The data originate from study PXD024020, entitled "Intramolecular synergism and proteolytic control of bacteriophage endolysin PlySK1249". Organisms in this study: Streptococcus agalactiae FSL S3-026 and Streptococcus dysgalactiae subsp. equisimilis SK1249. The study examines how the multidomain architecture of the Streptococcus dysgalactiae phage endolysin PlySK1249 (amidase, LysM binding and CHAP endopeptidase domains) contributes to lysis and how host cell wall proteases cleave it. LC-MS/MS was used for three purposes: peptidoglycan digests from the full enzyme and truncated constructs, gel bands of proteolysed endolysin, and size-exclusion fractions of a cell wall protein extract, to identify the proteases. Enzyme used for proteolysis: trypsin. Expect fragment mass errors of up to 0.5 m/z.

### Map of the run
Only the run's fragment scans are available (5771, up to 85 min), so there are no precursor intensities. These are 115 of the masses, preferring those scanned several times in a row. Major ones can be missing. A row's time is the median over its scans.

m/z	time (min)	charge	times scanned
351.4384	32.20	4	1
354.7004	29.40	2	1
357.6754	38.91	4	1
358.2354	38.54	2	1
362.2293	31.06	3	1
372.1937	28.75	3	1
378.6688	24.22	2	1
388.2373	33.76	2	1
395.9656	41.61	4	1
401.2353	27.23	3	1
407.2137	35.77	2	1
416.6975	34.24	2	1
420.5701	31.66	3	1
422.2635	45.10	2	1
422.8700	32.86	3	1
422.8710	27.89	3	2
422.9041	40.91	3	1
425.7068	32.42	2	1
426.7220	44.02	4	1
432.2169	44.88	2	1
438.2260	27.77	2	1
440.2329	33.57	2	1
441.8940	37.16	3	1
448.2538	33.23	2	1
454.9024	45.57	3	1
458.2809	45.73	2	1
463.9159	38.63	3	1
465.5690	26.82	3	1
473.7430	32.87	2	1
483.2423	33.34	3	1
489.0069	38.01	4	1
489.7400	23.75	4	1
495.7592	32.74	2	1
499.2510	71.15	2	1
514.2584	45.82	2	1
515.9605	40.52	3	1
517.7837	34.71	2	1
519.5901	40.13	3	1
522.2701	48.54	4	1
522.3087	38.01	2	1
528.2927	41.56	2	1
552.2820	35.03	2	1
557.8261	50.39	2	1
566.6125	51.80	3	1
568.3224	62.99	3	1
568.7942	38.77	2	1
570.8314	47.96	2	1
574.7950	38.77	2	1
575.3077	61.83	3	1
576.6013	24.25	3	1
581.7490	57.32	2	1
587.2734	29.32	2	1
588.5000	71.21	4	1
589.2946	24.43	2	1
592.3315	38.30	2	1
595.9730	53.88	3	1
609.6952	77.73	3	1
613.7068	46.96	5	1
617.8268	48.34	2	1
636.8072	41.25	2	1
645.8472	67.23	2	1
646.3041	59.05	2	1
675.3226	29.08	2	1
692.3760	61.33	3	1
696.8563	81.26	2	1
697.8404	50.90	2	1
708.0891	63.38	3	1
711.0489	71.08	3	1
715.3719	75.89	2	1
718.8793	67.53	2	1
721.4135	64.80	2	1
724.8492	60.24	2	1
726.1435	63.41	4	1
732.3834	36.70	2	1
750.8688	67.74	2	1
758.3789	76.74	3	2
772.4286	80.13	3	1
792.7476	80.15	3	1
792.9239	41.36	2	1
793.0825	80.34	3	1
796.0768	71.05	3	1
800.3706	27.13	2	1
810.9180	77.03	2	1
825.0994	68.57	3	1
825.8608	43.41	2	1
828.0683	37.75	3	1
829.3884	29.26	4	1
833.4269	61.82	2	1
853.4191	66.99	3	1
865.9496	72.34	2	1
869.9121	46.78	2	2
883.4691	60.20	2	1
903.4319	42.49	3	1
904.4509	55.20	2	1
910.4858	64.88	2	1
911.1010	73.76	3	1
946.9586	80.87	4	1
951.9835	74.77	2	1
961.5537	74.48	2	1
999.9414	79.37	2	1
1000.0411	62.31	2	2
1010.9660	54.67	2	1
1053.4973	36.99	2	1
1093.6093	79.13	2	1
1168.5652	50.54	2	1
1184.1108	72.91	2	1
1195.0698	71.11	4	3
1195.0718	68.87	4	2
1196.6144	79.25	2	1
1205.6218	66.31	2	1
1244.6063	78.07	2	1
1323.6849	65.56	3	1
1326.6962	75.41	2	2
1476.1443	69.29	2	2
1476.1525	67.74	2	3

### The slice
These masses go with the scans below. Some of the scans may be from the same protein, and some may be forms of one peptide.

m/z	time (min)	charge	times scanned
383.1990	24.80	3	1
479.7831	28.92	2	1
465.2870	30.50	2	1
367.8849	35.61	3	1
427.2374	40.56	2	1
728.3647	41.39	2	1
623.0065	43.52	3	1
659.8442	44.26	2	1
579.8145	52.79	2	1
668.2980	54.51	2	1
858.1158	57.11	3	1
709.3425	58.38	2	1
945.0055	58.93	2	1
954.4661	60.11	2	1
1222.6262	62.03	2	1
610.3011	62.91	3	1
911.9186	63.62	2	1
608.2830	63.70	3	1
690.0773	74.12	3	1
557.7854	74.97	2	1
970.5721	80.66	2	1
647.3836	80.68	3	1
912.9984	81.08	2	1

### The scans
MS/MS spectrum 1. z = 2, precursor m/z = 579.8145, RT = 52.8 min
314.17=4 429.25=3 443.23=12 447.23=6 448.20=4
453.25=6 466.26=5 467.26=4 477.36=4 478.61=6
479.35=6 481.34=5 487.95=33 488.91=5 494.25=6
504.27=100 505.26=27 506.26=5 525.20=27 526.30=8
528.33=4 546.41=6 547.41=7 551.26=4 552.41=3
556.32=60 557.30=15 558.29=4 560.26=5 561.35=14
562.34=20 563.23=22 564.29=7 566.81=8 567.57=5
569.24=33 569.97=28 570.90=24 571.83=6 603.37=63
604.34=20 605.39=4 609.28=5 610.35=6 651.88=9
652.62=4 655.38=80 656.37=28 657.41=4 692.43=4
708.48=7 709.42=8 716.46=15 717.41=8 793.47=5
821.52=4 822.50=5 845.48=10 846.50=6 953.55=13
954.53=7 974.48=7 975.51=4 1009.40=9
Matched peaks:
* 504.27 = y4
* 603.37 = y5
* 716.46 = y6
* 845.48 = y7
* 974.48 = y8
* 487.95 = y8^2
* 314.17 = b3
* 443.23 = b4
* 556.32 = b5
* 655.38 = b6
* 528.33 = a5
* 505.26 = y4 M+1
* 557.30 = b5 M+1
* 604.34 = y5 M+1
* 656.37 = b6 M+1
* 717.41 = y6 M+1
* 846.50 = y7 M+1
* 975.51 = y8 M+1
Top candidate: AIEEIVPTMR
Probability: 99%
Alternative assignments: nothing close
From: 2',3'-cyclic-nucleotide 2'-phosphodiesterase (yfkN_2, A0A7Z7P3E2)

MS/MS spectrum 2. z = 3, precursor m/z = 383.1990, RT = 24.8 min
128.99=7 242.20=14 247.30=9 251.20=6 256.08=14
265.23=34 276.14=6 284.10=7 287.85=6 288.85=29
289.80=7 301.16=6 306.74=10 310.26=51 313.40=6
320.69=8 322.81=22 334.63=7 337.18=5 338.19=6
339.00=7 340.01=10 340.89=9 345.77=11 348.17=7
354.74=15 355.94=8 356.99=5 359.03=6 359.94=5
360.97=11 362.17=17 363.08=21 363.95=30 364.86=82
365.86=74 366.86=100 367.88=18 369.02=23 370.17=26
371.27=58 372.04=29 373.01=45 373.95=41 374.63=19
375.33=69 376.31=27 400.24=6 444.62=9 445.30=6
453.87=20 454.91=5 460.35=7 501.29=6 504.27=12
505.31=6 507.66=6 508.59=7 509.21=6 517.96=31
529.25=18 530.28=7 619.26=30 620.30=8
Matched peaks: no assignments
Top candidate: not identified

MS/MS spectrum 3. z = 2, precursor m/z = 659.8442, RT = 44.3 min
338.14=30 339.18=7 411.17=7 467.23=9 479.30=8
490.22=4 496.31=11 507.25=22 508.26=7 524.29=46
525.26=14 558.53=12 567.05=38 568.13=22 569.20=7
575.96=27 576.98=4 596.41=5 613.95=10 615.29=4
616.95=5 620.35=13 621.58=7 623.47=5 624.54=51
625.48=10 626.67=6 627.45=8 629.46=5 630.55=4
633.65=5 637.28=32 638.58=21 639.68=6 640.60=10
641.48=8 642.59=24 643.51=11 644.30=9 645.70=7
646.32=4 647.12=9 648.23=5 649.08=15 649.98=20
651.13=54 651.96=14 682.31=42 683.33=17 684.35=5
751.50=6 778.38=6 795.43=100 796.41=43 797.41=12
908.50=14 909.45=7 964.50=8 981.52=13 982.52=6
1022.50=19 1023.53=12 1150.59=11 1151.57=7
Matched peaks:
* 338.14 = y2
* 467.23 = y3
* 682.31 = y5
* 795.43 = y6
* 908.50 = y7
* 1022.50 = y8
* 1150.59 = y9
* 575.96 = y9^2
* 624.54 = y10^2
* 411.17 = b4
* 524.29 = b5
* 637.28 = b6
* 751.50 = b7
* 981.52 = b9
* 778.38 = y6-17
* 507.25 = b5-17
* 620.35 = b6-17
* 964.50 = b9-17
* 496.31 = a5
* 651.13 = precursor-18^2
* 508.26 = b5-17 M+1
* 525.26 = b5 M+1
* 683.33 = y5 M+1
* 796.41 = y6 M+1
* 909.45 = y7 M+1
* 982.52 = b9 M+1
* 1023.53 = y8 M+1
* 1151.57 = y9 M+1
Top candidate: APQNIINTEYR
Probability: 99%
Alternative assignments: nothing close
From: 2',3'-cyclic-nucleotide 2'-phosphodiesterase (yfkN_2, A0A7Z7P3E2)

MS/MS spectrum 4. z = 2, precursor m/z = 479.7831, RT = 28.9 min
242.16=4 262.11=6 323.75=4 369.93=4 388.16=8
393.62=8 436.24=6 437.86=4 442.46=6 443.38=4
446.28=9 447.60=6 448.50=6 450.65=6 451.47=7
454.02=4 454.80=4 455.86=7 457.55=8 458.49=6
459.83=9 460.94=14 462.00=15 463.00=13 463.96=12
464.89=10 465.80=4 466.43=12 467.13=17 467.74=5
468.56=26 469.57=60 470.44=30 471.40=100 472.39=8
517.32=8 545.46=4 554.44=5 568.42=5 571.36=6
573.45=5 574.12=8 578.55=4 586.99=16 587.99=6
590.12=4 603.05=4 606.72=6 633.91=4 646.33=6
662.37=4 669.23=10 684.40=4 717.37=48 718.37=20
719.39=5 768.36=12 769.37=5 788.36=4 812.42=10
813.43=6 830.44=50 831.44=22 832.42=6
Matched peaks:
* 388.16 = y3
* 517.32 = y4
* 646.33 = y5
* 717.37 = y6
* 830.44 = y7
* 242.16 = b2
* 571.36 = b5
* 684.40 = b6
* 812.42 = b7
* 718.37 = y6 M+1
* 831.44 = y7 M+1
Top candidate: KIAEELQK
Probability: 95%
Alternative assignments: nothing close
From: Large ribosomal subunit protein bL9 (rplI, Q8E2M3)

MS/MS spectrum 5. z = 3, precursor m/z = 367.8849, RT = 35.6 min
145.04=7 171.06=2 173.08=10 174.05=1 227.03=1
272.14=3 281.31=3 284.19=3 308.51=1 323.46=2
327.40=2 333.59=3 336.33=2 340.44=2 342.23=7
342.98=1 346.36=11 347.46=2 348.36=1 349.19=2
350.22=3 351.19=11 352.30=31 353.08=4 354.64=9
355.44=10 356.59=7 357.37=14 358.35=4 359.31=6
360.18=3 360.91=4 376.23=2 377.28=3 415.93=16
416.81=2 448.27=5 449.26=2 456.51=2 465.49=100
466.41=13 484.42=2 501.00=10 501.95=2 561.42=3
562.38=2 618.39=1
Matched peaks:
* 346.36 = y3
* 359.31 = y6^2
* 415.93 = y7^2
* 465.49 = y8^2
* 501.00 = y9^2
* 173.08 = b2
* 272.14 = b3
* 145.04 = a2
* 357.37 = a4
Top candidate: TAVLIEEAKK
Probability: 85%
Alternative assignments: nothing close
From: 2',3'-cyclic-nucleotide 2'-phosphodiesterase (yfkN_2, A0A7Z7P3E2)

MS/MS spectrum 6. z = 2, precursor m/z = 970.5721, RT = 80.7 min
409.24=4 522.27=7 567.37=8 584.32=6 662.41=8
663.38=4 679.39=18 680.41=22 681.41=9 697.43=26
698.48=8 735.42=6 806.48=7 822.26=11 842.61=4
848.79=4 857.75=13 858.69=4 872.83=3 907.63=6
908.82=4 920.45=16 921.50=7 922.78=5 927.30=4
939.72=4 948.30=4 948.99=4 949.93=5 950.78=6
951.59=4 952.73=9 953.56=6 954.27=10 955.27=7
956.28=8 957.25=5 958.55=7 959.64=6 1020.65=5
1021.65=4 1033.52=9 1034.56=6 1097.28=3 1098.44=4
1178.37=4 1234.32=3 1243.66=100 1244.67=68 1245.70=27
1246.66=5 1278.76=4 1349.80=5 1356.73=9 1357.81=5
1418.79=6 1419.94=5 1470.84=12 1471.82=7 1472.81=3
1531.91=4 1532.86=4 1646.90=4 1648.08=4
Matched peaks:
* 409.24 = y3
* 522.27 = y4
* 735.42 = y6
* 806.48 = y7
* 920.45 = y8
* 1033.52 = y9
* 1243.66 = y11
* 1356.73 = y12
* 1470.84 = y13
* 822.26 = y15^2
* 857.75 = y16^2
* 584.32 = b6
* 697.43 = b7
* 907.63 = b9
* 1020.65 = b10
* 1418.79 = b14
* 1531.91 = b15
* 1646.90 = b16
* 567.37 = b6-17
* 679.39 = b7-18
* 680.41 = b7-17
* 681.41 = b7-17 M+1
* 698.48 = b7 M+1
* 908.82 = b9 M+1
* 921.50 = y8 M+1
* 1021.65 = b10 M+1
* 1034.56 = y9 M+1
* 1244.67 = y11 M+1
* 1357.81 = y12 M+1
* 1419.94 = b14 M+1
* 1471.82 = y13 M+1
* 1532.86 = b15 M+1
* 1648.08 = b16 M+1
Top candidate: IIATANLPILNANVLDFK
Probability: 99%
Alternative assignments: nothing close
From: 2',3'-cyclic-nucleotide 2'-phosphodiesterase (yfkN_2, A0A7Z7P3E2)

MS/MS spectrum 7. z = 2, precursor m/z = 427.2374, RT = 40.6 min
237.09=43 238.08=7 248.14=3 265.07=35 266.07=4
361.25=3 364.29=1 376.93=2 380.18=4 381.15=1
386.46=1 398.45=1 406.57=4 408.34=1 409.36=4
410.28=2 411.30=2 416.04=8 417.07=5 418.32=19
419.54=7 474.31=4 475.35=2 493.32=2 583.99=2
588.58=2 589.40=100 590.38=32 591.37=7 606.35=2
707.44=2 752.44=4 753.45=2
Matched peaks:
* 248.14 = y2
* 361.25 = y3
* 474.31 = y4
* 589.40 = y5
* 752.44 = y6
* 376.93 = y6^2
* 265.07 = b2
* 380.18 = b3
* 606.35 = b5
* 237.09 = a2
* 418.32 = precursor-18^2
* 381.15 = b3 M+1
* 590.38 = y5 M+1
* 753.45 = y6 M+1
Top candidate: TYDIITK
Probability: 99%
Alternative assignments: nothing close
From: 2',3'-cyclic-nucleotide 2'-phosphodiesterase (yfkN_2, A0A7Z7P3E2)

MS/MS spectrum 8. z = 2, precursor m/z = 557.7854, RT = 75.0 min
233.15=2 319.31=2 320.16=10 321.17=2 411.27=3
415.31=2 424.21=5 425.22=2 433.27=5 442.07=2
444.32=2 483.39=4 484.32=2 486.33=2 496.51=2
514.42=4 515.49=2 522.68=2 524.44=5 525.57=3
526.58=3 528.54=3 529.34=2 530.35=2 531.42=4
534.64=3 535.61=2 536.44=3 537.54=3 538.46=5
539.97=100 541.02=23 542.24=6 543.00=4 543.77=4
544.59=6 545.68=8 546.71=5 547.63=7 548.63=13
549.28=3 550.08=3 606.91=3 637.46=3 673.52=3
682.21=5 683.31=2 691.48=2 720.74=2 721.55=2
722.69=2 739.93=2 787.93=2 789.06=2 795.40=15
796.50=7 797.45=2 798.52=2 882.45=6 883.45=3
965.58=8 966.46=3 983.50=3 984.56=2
Matched peaks:
* 319.31 = y3
* 795.40 = y7
* 320.16 = b2
* 433.27 = b3
* 548.63 = precursor-18^2
Top candidate: RYITDFGDK
Probability: 40%
Alternative assignments: nothing close
From: D-3-phosphoglycerate dehydrogenase (QP229_04230, A0A1A9E2I8), if the peptide is right

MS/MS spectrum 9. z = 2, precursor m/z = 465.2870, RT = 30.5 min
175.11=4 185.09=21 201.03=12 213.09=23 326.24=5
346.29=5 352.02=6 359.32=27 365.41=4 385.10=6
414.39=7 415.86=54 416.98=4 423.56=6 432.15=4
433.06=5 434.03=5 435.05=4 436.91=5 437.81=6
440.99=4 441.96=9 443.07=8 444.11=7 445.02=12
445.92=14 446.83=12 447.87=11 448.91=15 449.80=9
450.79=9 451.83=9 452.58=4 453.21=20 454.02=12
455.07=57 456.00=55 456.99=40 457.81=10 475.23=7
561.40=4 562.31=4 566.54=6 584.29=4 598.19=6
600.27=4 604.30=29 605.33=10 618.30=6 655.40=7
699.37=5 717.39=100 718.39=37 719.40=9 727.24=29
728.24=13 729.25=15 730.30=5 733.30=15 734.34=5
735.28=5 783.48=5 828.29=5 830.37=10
Relative to scan 5, the neutral mass is about 172.07 Da lighter. Shared peaks include scan 5's y3, y6^2 and y7^2.
Matched peaks:
* 346.29 = y3
* 475.23 = y4
* 604.30 = y5
* 717.39 = y6
* 359.32 = y6^2
* 830.37 = y7
* 415.86 = y7^2
* 213.09 = b2
* 326.24 = b3
* 584.29 = b5
* 655.40 = b6
* 783.48 = b7
* 699.37 = y6-18
* 185.09 = a2
* 605.33 = y5 M+1
* 718.39 = y6 M+1
Top candidate: VLIEEAKK
Probability: 99%
Alternative assignments: nothing close
From: 2',3'-cyclic-nucleotide 2'-phosphodiesterase (yfkN_2, A0A7Z7P3E2)

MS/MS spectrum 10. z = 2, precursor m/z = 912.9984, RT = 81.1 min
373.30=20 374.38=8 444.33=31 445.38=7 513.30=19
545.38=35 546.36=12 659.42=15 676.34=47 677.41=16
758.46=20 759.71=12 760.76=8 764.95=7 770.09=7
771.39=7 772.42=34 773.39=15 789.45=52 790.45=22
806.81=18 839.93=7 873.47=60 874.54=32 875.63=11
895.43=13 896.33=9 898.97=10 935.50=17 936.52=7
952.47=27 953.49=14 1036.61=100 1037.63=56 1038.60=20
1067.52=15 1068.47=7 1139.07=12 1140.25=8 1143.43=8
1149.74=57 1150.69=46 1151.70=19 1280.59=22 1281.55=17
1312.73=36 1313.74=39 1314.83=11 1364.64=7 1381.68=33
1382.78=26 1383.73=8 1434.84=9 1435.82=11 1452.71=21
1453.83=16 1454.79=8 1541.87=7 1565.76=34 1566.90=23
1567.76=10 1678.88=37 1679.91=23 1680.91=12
Matched peaks:
* 373.30 = y3
* 444.33 = y4
* 545.38 = y5
* 758.46 = y7
* 873.47 = y8
* 1036.61 = y9
* 1149.74 = y10
* 1312.73 = y11
* 513.30 = b5
* 676.34 = b6
* 789.45 = b7
* 952.47 = b8
* 1067.52 = b9
* 1280.59 = b11
* 1381.68 = b12
* 1452.71 = b13
* 1565.76 = b14
* 1678.88 = b15
* 659.42 = b6-17
* 771.39 = b7-18
* 772.42 = b7-17
* 935.50 = b8-17
* 1364.64 = b12-17
* 445.38 = y4 M+1
* 546.36 = y5 M+1
* 677.41 = b6 M+1
* 773.39 = b7-17 M+1
* 790.45 = b7 M+1
* 874.54 = y8 M+1
* 936.52 = b8-17 M+1
* 953.49 = b8 M+1
* 1037.63 = y9 M+1
* 1068.47 = b9 M+1
* 1150.69 = y10 M+1
* 1281.55 = b11 M+1
* 1382.78 = b12 M+1
* 1453.83 = b13 M+1
* 1566.90 = b14 M+1
* 1679.91 = b15 M+1
Top candidate: NVADLYLYDNVTALLK
Probability: 90%
Alternative assignments: nothing close
From: 2',3'-cyclic-nucleotide 2'-phosphodiesterase (yfkN_2, A0A7Z7P3E2)

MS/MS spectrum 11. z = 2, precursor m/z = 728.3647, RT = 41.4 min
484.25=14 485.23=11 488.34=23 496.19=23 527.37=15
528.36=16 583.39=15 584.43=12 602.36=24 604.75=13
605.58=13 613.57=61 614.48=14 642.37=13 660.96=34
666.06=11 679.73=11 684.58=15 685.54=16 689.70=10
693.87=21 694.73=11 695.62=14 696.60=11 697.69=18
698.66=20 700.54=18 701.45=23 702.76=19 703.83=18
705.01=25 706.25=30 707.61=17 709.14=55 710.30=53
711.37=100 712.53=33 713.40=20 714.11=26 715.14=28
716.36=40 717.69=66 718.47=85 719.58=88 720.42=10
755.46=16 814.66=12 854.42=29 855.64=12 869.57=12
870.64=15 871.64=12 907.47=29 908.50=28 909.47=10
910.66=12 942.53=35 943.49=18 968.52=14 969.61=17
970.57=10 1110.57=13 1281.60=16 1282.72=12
Matched peaks:
* 488.34 = y4
* 602.36 = y5
* 701.45 = y6
* 942.53 = y8
* 613.57 = y11^2
* 642.37 = b6
* 755.46 = b7
* 854.42 = b8
* 968.52 = b9
* 1281.60 = b12
* 496.19 = b5-18
* 719.58 = precursor-18^2
* 943.49 = y8 M+1
* 1282.72 = b12 M+1
Top candidate: DDPSVQIVNNAQR
Probability: 99%
Alternative assignments: nothing close
From: 2',3'-cyclic-nucleotide 2'-phosphodiesterase (yfkN_2, A0A7Z7P3E2)

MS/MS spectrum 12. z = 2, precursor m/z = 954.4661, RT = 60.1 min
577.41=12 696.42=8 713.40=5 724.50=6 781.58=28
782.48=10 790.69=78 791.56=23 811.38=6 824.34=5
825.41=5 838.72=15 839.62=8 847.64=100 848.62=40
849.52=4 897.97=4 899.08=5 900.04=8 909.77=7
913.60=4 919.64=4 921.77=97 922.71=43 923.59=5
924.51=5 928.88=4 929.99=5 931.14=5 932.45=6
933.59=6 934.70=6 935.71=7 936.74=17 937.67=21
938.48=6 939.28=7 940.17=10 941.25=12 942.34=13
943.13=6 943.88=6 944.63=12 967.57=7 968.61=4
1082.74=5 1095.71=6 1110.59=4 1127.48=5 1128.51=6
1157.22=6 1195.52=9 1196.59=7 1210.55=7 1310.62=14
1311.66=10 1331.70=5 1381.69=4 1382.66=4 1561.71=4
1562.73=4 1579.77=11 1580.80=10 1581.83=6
Matched peaks:
* 577.41 = y5
* 724.50 = y6
* 967.57 = y8
* 1195.52 = y10
* 1310.62 = y11
* 1381.69 = y12
* 1579.77 = y14
* 790.69 = y14^2
* 847.64 = y15^2
* 713.40 = b7
* 941.25 = b9
* 1127.48 = b10
* 1331.70 = b12
* 696.42 = b7-17
* 924.51 = b9-17
* 1110.59 = b10-17
* 781.58 = y7 or y14-18^2
* 968.61 = y8 M+1
* 1196.59 = y10 M+1
* 1311.66 = y11 M+1
* 1382.66 = y12 M+1
* 1580.80 = y14 M+1
Top candidate: TINPTADNNWGFTESIK
Probability: 99%
Alternative assignments: nothing close
From: 2',3'-cyclic-nucleotide 2'-phosphodiesterase (yfkN_2, A0A7Z7P3E2)

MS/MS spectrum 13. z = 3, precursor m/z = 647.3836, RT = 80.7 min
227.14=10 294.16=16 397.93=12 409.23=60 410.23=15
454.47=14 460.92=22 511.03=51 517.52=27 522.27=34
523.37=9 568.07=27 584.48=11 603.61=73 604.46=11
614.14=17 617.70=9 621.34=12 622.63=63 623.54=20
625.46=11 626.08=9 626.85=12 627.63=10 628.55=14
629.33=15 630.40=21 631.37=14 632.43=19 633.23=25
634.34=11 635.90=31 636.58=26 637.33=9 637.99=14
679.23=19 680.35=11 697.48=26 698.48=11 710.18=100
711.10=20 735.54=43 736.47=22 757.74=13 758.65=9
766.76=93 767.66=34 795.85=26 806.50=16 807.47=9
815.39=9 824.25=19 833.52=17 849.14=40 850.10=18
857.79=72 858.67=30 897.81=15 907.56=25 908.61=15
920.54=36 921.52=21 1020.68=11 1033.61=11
Same neutral mass as scan 6, in a different charge state and at about the same time. The peaks in common include scan 6's b10, y3, y4, y6, y7, y8, y9 and y16^2.
Matched peaks:
* 294.16 = y2
* 409.23 = y3
* 522.27 = y4
* 621.34 = y5
* 735.54 = y6
* 806.50 = y7
* 920.54 = y8
* 460.92 = y8^2
* 1033.61 = y9
* 517.52 = y9^2
* 622.63 = y11^2
* 679.23 = y12^2
* 857.79 = y16^2
* 227.14 = b2
* 584.48 = b6
* 697.48 = b7
* 907.56 = b9
* 454.47 = b9^2
* 1020.68 = b10
* 511.03 = b10^2
* 568.07 = b11^2
* 603.61 = b12^2
* 710.18 = b14^2
* 766.76 = b15^2
* 824.25 = b16^2
* 897.81 = b17^2
* 410.23 = y3 M+1
* 523.37 = y4 M+1
* 698.48 = b7 M+1
* 736.47 = y6 M+1
* 807.47 = y7 M+1
* 908.61 = b9 M+1
* 921.52 = y8 M+1
Top candidate: IIATANLPILNANVLDFK
Probability: 99%
Alternative assignments: nothing close
From: 2',3'-cyclic-nucleotide 2'-phosphodiesterase (yfkN_2, A0A7Z7P3E2)

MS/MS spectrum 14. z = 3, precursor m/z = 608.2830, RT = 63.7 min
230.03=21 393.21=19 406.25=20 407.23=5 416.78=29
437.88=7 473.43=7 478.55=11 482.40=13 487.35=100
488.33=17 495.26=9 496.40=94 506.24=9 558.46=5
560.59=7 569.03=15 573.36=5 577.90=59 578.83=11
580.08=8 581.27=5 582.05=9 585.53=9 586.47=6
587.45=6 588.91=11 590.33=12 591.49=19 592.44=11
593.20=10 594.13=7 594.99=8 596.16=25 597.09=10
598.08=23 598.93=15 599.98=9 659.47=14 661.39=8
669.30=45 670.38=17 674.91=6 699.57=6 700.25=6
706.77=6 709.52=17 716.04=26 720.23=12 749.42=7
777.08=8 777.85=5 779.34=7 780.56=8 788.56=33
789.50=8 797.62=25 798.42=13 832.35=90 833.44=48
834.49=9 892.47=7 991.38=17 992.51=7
Matched peaks:
* 230.03 = y2
* 393.21 = y3
* 506.24 = y4
* 669.30 = y5
* 832.35 = y6
* 406.25 = b4
* 590.33 = b6
* 661.39 = b7
* 892.47 = b10
* 991.38 = b11
* 496.40 = b11^2
* 577.90 = b12^2
* 659.47 = b13^2
* 716.04 = b14^2
* 797.62 = b15^2
* 437.88 = b10-18^2
* 487.35 = b11-18^2
* 706.77 = b14-18^2
* 788.56 = b15-18^2
* 407.23 = b4 M+1
* 670.38 = y5 M+1
* 833.44 = y6 M+1
* 992.51 = b11 M+1
Top candidate: GSFNPSASGSVYYIYPN
Probability: 99%
Alternative assignments: nothing close
From: Secreted antigen GbpB/SagA/PcsB, putative peptidoglycan hydrolase (NCTC8181_01097, A0A076Z295)

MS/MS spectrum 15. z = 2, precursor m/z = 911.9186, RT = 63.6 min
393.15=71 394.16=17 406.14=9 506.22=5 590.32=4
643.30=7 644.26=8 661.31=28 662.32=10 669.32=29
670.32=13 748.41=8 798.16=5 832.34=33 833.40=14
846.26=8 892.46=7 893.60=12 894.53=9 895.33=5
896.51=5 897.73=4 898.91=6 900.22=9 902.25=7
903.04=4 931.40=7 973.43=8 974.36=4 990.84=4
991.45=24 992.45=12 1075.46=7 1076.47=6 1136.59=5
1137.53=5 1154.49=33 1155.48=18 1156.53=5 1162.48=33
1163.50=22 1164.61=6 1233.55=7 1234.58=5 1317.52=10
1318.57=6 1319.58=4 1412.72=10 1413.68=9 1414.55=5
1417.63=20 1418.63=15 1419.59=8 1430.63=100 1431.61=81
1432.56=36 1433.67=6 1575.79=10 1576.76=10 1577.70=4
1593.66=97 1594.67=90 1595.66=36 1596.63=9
Same neutral mass as scan 14, at another charge and at about the same time. Shared peaks include that scan's b6, b7, b10, b11, y3, y4, y5 and y6.
Matched peaks:
* 393.15 = y3
* 506.22 = y4
* 669.32 = y5
* 832.34 = y6
* 931.40 = y7
* 1075.46 = y9
* 1162.48 = y10
* 1233.55 = y11
* 1417.63 = y13
* 406.14 = b4
* 590.32 = b6
* 661.31 = b7
* 748.41 = b8
* 892.46 = b10
* 991.45 = b11
* 1154.49 = b12
* 1317.52 = b13
* 1430.63 = b14
* 1593.66 = b15
* 643.30 = b7-18
* 644.26 = b7-17
* 973.43 = b11-18
* 1136.59 = b12-18
* 1412.72 = b14-18
* 1575.79 = b15-18
* 394.16 = y3 M+1
* 662.32 = b7 M+1
* 670.32 = y5 M+1
* 833.40 = y6 M+1
* 992.45 = b11 M+1
* 1076.47 = y9 M+1
* 1155.48 = b12 M+1
* 1163.50 = y10 M+1
* 1234.58 = y11 M+1
* 1318.57 = b13 M+1
* 1413.68 = b14-18 M+1
* 1418.63 = y13 M+1
* 1431.61 = b14 M+1
* 1576.76 = b15-18 M+1
* 1594.67 = b15 M+1
Top candidate: GSFNPSASGSVYYIYPN
Probability: 99%
Alternative assignments: nothing close
From: Secreted antigen GbpB/SagA/PcsB, putative peptidoglycan hydrolase (NCTC8181_01097, A0A076Z295)

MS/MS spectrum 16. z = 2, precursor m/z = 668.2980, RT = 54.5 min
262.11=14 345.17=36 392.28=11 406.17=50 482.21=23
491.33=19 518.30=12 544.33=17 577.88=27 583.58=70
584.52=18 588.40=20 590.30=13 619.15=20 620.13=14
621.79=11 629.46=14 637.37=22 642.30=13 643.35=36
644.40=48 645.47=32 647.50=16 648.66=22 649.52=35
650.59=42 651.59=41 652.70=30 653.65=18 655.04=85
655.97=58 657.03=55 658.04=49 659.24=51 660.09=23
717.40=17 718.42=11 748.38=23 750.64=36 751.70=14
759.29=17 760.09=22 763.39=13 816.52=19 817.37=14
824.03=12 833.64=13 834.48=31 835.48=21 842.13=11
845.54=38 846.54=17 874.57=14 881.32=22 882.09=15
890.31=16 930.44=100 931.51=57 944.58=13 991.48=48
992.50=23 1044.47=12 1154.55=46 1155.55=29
Relative to scan 15, this peptide measures about 487.24 Da lighter. The peaks in common include that scan's b4, b6, b8, b11 and b12. Moved by the same mass: scan 15's y6 to 345.17 (y2 here), y9 to 588.40 (y5 here), y13 to 930.44 (y9 here).
Matched peaks:
* 345.17 = y2
* 588.40 = y5
* 930.44 = y9
* 1044.47 = y10
* 406.17 = b4
* 590.30 = b6
* 748.38 = b8
* 991.48 = b11
* 1154.55 = b12
* 643.35 = b7-18
* 659.24 = precursor-18^2
* 931.51 = y9 M+1
* 992.50 = b11 M+1
* 1155.55 = b12 M+1
Top candidate: GSFNPSASGSVYY
Probability: 98%
Alternative assignments: nothing close
From: Secreted antigen GbpB/SagA/PcsB, putative peptidoglycan hydrolase (NCTC8181_01097, A0A076Z295)

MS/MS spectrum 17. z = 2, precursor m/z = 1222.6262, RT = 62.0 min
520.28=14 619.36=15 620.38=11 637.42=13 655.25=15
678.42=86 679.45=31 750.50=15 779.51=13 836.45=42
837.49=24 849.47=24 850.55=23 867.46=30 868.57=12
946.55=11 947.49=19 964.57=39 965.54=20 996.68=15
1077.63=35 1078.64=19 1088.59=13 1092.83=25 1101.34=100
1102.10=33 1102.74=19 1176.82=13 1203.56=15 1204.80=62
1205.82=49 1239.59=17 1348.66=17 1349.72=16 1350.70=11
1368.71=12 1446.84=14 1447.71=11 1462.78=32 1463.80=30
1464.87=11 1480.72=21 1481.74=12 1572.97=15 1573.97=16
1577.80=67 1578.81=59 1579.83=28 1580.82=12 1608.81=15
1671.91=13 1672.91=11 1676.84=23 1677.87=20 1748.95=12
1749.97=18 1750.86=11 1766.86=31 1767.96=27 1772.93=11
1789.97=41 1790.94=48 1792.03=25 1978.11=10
Matched peaks:
* 678.42 = y6
* 779.51 = y7
* 836.45 = y8
* 964.57 = y9
* 1077.63 = y10
* 1176.82 = y11
* 1348.66 = y13
* 1462.78 = y14
* 1577.80 = y15
* 1676.84 = y16
* 1789.97 = y17
* 1101.34 = y21^2
* 655.25 = b6
* 867.46 = b8
* 1480.72 = b14
* 1608.81 = b15
* 1766.86 = b17
* 946.55 = y9-18
* 947.49 = y9-17
* 1772.93 = y17-17
* 750.50 = b7-18
* 849.47 = b8-18
* 1748.95 = b17-18
* 637.42 = b6-18 or y12-18^2
* 679.45 = y6 M+1
* 837.49 = y8 M+1
* 868.57 = b8 M+1
* 1349.72 = y13 M+1
* 1463.80 = y14 M+1
* 1481.74 = b14 M+1
* 1578.81 = y15 M+1
* 1677.87 = y16 M+1
* 1767.96 = b17 M+1
* 1790.94 = y17 M+1
Top candidate: ENPNTVLVDNGDVIQGTPLGTYK
Probability: 99%
Alternative assignments: nothing close
From: 2',3'-cyclic-nucleotide 2'-phosphodiesterase (yfkN_2, A0A7Z7P3E2)

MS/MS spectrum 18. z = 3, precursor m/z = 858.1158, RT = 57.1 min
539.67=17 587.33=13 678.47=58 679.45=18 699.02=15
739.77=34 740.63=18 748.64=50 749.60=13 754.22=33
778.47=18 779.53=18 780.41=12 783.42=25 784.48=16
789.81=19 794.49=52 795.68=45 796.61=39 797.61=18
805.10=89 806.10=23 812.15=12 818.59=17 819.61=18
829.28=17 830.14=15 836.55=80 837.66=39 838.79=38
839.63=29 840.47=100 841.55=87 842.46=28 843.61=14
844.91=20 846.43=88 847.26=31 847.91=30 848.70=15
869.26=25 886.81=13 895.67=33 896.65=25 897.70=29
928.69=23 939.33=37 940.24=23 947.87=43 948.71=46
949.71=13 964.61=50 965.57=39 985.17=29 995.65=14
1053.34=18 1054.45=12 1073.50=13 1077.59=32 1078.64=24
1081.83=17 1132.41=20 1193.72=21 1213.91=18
Relative to scan 17, the neutral mass is about 128.09 Da heavier. Recurring here: scan 17's y6, y7, y8, y9 and y10. Shifted by that mass: scan 17's b6 to 783.42 (b7 here).
Matched peaks:
* 678.47 = y6
* 779.53 = y7
* 836.55 = y8
* 964.61 = y9
* 1077.59 = y10
* 789.81 = y15^2
* 895.67 = y17^2
* 783.42 = b7
* 699.02 = b13^2
* 748.64 = b14^2
* 805.10 = b15^2
* 869.26 = b16^2
* 897.70 = b17^2
* 947.87 = b18^2
* 1053.34 = b20^2
* 1081.83 = b21^2
* 1132.41 = b22^2
* 995.65 = b9 or y19^2
* 1213.91 = b23^2 or y23-18^2
* 679.45 = y6 M+1
* 784.48 = b7 M+1
* 837.66 = y8 M+1
* 965.57 = y9 M+1
* 1078.64 = y10 M+1
Top candidate: KENPNTVLVDNGDVIQGTPLGTYK
Probability: 99%
Alternative assignments: nothing close
From: 2',3'-cyclic-nucleotide 2'-phosphodiesterase (yfkN_2, A0A7Z7P3E2)

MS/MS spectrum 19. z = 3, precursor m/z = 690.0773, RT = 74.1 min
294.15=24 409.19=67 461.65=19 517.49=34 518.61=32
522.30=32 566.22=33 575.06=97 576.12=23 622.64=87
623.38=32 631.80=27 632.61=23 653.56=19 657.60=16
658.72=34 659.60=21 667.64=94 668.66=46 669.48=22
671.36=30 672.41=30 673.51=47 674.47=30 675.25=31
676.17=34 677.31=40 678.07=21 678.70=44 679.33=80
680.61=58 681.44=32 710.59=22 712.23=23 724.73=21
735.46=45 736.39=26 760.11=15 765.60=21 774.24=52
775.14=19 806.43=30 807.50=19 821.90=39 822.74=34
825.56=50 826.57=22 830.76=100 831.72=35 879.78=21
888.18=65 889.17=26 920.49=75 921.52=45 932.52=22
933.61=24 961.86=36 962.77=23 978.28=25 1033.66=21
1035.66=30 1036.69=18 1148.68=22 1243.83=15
Against scan 6, this peptide measures about 128.08 Da heavier. The peaks in common include scan 6's y3, y4, y6, y7, y8, y9, y11 and y15^2. Moved by the same mass: that scan's b7 to 825.56 (b8 here), b9 to 1035.66 (b10 here), b10 to 1148.68 (b11 here).
Matched peaks:
* 294.15 = y2
* 409.19 = y3
* 522.30 = y4
* 735.46 = y6
* 806.43 = y7
* 920.49 = y8
* 1033.66 = y9
* 517.49 = y9^2
* 1243.83 = y11
* 622.64 = y11^2
* 679.33 = y12^2
* 821.90 = y15^2
* 825.56 = b8
* 461.65 = b9^2
* 1035.66 = b10
* 1148.68 = b11
* 575.06 = b11^2
* 631.80 = b12^2
* 667.64 = b13^2
* 724.73 = b14^2
* 774.24 = b15^2
* 830.76 = b16^2
* 888.18 = b17^2
* 961.86 = b18^2
* 736.39 = y6 M+1
* 826.57 = b8 M+1
* 921.52 = y8 M+1
* 1036.69 = b10 M+1
Top candidate: KIIATANLPILNANVLDFK
Probability: 99%
Alternative assignments: nothing close
From: 2',3'-cyclic-nucleotide 2'-phosphodiesterase (yfkN_2, A0A7Z7P3E2)

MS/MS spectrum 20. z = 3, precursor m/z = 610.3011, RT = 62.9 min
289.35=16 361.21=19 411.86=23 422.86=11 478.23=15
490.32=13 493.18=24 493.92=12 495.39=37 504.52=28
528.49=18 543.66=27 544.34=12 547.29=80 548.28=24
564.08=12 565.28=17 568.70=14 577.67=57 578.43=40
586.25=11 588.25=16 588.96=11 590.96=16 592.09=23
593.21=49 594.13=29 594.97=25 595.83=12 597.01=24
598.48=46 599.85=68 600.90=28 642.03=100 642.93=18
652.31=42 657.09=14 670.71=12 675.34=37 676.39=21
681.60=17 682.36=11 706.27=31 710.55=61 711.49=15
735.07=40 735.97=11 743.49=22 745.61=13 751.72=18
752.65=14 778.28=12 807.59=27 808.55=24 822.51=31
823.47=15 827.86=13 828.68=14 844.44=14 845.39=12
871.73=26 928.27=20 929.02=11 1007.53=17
Matched peaks:
* 361.21 = y2
* 490.32 = y3
* 547.29 = y4
* 675.34 = y5
* 822.51 = y6
* 493.18 = y7^2
* 593.21 = y9^2
* 743.49 = b7
* 844.44 = b8
* 422.86 = b8^2
* 1007.53 = b9
* 504.52 = b9^2
* 577.67 = b10^2
* 642.03 = b11^2
* 735.07 = b13^2
* 827.86 = b14^2
* 495.39 = b9-18^2
* 548.28 = y4 M+1
* 676.39 = y5 M+1
* 823.47 = y6 M+1
Top candidate: ATDKDLVTYFQGEWR
Probability: 99%
Alternative assignments: nothing close
From: Nickel ABC transporter (Binding protein) (nikA, A0AB74H5F7)

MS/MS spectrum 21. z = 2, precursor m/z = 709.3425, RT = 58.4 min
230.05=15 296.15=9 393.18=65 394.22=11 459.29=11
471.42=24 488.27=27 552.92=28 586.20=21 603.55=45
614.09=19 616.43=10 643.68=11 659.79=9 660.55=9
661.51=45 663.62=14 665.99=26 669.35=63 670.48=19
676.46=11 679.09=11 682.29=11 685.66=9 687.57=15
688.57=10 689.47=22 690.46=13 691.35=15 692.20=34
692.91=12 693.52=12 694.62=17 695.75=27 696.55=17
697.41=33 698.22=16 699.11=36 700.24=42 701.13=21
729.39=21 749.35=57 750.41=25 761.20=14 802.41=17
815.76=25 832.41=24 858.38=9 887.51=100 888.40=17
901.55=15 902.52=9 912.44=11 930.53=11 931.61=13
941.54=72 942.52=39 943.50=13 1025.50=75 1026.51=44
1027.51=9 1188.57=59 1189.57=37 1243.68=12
Against scan 15, this peptide measures about 405.15 Da lighter. The peaks in common include that scan's y3, y5, y6 and y7. Moved by the same mass: scan 15's b11 to 586.20 (b7 here), b12 to 749.35 (b8 here), b13 to 912.44 (b9 here), b14 to 1025.50 (b10 here), b15 to 1188.57 (b11 here).
Matched peaks:
* 230.05 = y2
* 393.18 = y3
* 669.35 = y5
* 832.41 = y6
* 931.61 = y7
* 586.20 = b7
* 749.35 = b8
* 912.44 = b9
* 1025.50 = b10
* 1188.57 = b11
* 488.27 = y4-18
* 700.24 = precursor-18^2
* 394.22 = y3 M+1
* 670.48 = y5 M+1
* 750.41 = b8 M+1
* 1026.51 = b10 M+1
* 1189.57 = b11 M+1
Top candidate: PSASGSVYYIYPN
Probability: 90%
Alternative assignments: nothing close
From: Secreted antigen GbpB/SagA/PcsB, putative peptidoglycan hydrolase (NCTC8181_01097, A0A076Z295)

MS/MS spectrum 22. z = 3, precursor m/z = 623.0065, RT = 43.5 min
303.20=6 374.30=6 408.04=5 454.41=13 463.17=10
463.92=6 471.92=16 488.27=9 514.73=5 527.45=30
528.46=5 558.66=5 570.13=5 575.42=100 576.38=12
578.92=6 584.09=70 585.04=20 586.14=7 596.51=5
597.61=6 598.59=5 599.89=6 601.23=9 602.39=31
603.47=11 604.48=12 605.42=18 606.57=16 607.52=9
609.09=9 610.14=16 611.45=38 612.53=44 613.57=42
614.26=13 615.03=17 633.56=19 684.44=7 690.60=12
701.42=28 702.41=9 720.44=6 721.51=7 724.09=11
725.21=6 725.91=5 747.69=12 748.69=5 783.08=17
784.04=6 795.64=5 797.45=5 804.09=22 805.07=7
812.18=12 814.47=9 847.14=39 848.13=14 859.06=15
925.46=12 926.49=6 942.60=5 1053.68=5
Relative to scan 11, this peptide measures about 411.28 Da heavier. The peaks in common include scan 11's y4, y5, y6 and y8. Moved by the same mass: scan 11's b6 to 1053.68 (b10 here).
Matched peaks:
* 303.20 = y2
* 374.30 = y3
* 488.27 = y4
* 602.39 = y5
* 701.42 = y6
* 814.47 = y7
* 408.04 = y7^2
* 942.60 = y8
* 471.92 = y8^2
* 1053.68 = b10
* 584.09 = b11^2
* 633.56 = b12^2
* 690.60 = b13^2
* 747.69 = b14^2
* 783.08 = b15^2
* 847.14 = b16^2
* 684.44 = y6-17
* 797.45 = y7-17
* 721.51 = b7-18
* 454.41 = b9-18^2
* 527.45 = b5 or b10^2
* 925.46 = b9 or y8-17
* 603.47 = y5 M+1
* 702.41 = y6 M+1
Top candidate: ALVKDDPSVQIVNNAQR
Probability: 99%
Alternative assignments: nothing close
From: 2',3'-cyclic-nucleotide 2'-phosphodiesterase (yfkN_2, A0A7Z7P3E2)

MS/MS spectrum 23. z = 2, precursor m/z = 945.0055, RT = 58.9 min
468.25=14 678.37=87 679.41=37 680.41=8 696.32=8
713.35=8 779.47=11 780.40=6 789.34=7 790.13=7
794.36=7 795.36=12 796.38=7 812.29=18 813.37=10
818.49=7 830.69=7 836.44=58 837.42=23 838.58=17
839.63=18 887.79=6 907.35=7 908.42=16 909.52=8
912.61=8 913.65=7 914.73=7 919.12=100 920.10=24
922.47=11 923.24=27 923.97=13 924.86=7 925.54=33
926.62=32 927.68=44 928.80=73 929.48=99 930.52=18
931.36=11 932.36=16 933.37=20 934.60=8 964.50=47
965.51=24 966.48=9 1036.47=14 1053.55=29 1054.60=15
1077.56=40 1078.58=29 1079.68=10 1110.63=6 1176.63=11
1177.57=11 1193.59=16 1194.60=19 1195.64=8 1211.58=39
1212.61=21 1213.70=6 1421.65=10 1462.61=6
Relative to scan 17, the neutral mass is about 555.24 Da lighter. The peaks in common include scan 17's y6, y7, y8, y9, y10, y11 and y14. Shifted by that mass: scan 17's b14 to 925.54 (b9 here), b15 to 1053.55 (b10 here), b17 to 1211.58 (b12 here).
Matched peaks:
* 468.25 = y4
* 678.37 = y6
* 779.47 = y7
* 836.44 = y8
* 964.50 = y9
* 1077.56 = y10
* 1176.63 = y11
* 1462.61 = y14
* 789.34 = y15^2
* 713.35 = b7
* 812.29 = b8
* 925.54 = b9
* 1053.55 = b10
* 1110.63 = b11
* 1211.58 = b12
* 1421.65 = b14
* 818.49 = y8-18
* 696.32 = b7-17
* 794.36 = b8-18
* 795.36 = b8-17
* 907.35 = b9-18
* 908.42 = b9-17
* 1036.47 = b10-17
* 1193.59 = b12-18
* 1194.60 = b12-17
* 679.41 = y6 M+1
* 780.40 = y7 M+1
* 796.38 = b8-17 M+1
* 813.37 = b8 M+1
* 837.42 = y8 M+1
* 909.52 = b9-17 M+1
* 965.51 = y9 M+1
* 1054.60 = b10 M+1
* 1078.58 = y10 M+1
* 1195.64 = b12-17 M+1
* 1212.61 = b12 M+1
Top candidate: VLVDNGDVIQGTPLGTYK
Probability: 99%
Alternative assignments: nothing close
From: 2',3'-cyclic-nucleotide 2'-phosphodiesterase (yfkN_2, A0A7Z7P3E2)

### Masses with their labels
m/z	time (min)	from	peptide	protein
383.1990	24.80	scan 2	unlabelled	-
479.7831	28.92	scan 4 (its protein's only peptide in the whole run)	KIAEELQK	rplI (rests on one peptide)
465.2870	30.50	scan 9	VLIEEAKK	2',3'-cyclic-nucleotide 2'-phosphodiesterase (A0A7Z7P3E2)
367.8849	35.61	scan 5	TAVLIEEAKK	2',3'-cyclic-nucleotide 2'-phosphodiesterase (A0A7Z7P3E2)
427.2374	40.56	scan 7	TYDIITK	2',3'-cyclic-nucleotide 2'-phosphodiesterase (A0A7Z7P3E2)
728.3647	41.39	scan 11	DDPSVQIVNNAQR	2',3'-cyclic-nucleotide 2'-phosphodiesterase (A0A7Z7P3E2)
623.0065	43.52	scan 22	ALVKDDPSVQIVNNAQR	2',3'-cyclic-nucleotide 2'-phosphodiesterase (A0A7Z7P3E2)
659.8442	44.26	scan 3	APQNIINTEYR	2',3'-cyclic-nucleotide 2'-phosphodiesterase (A0A7Z7P3E2)
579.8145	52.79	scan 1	AIEEIVPTMR	2',3'-cyclic-nucleotide 2'-phosphodiesterase (A0A7Z7P3E2)
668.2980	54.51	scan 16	GSFNPSASGSVYY	Secreted antigen GbpB/SagA/PcsB, putative peptidoglycan hydrolase (A0A076Z295)
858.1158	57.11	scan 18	KENPNTVLVDNGDVIQGTPLGTYK	2',3'-cyclic-nucleotide 2'-phosphodiesterase (A0A7Z7P3E2)
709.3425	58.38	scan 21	PSASGSVYYIYPN	Secreted antigen GbpB/SagA/PcsB, putative peptidoglycan hydrolase (A0A076Z295)
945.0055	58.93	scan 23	VLVDNGDVIQGTPLGTYK	2',3'-cyclic-nucleotide 2'-phosphodiesterase (A0A7Z7P3E2)
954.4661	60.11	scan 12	TINPTADNNWGFTESIK	2',3'-cyclic-nucleotide 2'-phosphodiesterase (A0A7Z7P3E2)
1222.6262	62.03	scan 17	ENPNTVLVDNGDVIQGTPLGTYK	2',3'-cyclic-nucleotide 2'-phosphodiesterase (A0A7Z7P3E2)
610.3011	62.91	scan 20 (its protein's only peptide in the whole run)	ATDKDLVTYFQGEWR	nikA (rests on one peptide)
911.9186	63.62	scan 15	GSFNPSASGSVYYIYPN	Secreted antigen GbpB/SagA/PcsB, putative peptidoglycan hydrolase (A0A076Z295)
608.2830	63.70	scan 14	GSFNPSASGSVYYIYPN	Secreted antigen GbpB/SagA/PcsB, putative peptidoglycan hydrolase (A0A076Z295)
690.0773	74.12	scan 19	KIIATANLPILNANVLDFK	2',3'-cyclic-nucleotide 2'-phosphodiesterase (A0A7Z7P3E2)
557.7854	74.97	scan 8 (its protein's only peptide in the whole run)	RYITDFGDK (only a guess)	D-3-phosphoglycerate dehydrogenase (A0A1A9E2I8), if the peptide is right (rests on one peptide)
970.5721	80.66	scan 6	IIATANLPILNANVLDFK	2',3'-cyclic-nucleotide 2'-phosphodiesterase (A0A7Z7P3E2)
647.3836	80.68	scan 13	IIATANLPILNANVLDFK	2',3'-cyclic-nucleotide 2'-phosphodiesterase (A0A7Z7P3E2)
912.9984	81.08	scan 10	NVADLYLYDNVTALLK	2',3'-cyclic-nucleotide 2'-phosphodiesterase (A0A7Z7P3E2)

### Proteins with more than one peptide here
- Scans 1, 3, 5, 6, 7, 9, 10, 11, 12, 13, 17, 18, 19, 22 and 23: 14 peptides of 2',3'-cyclic-nucleotide 2'-phosphodiesterase (yfkN_2, A0A7Z7P3E2). These scans cover residues 136-168, 210-228, 236-242, 286-295, 449-465, 512-527, 553-563 and 657-673 of its 800 residues.
- Scans 14, 15, 16 and 21: 3 peptides of Secreted antigen GbpB/SagA/PcsB, putative peptidoglycan hydrolase (NCTC8181_01097, A0A076Z295). These scans cover residues 429-445 of its 445 residues.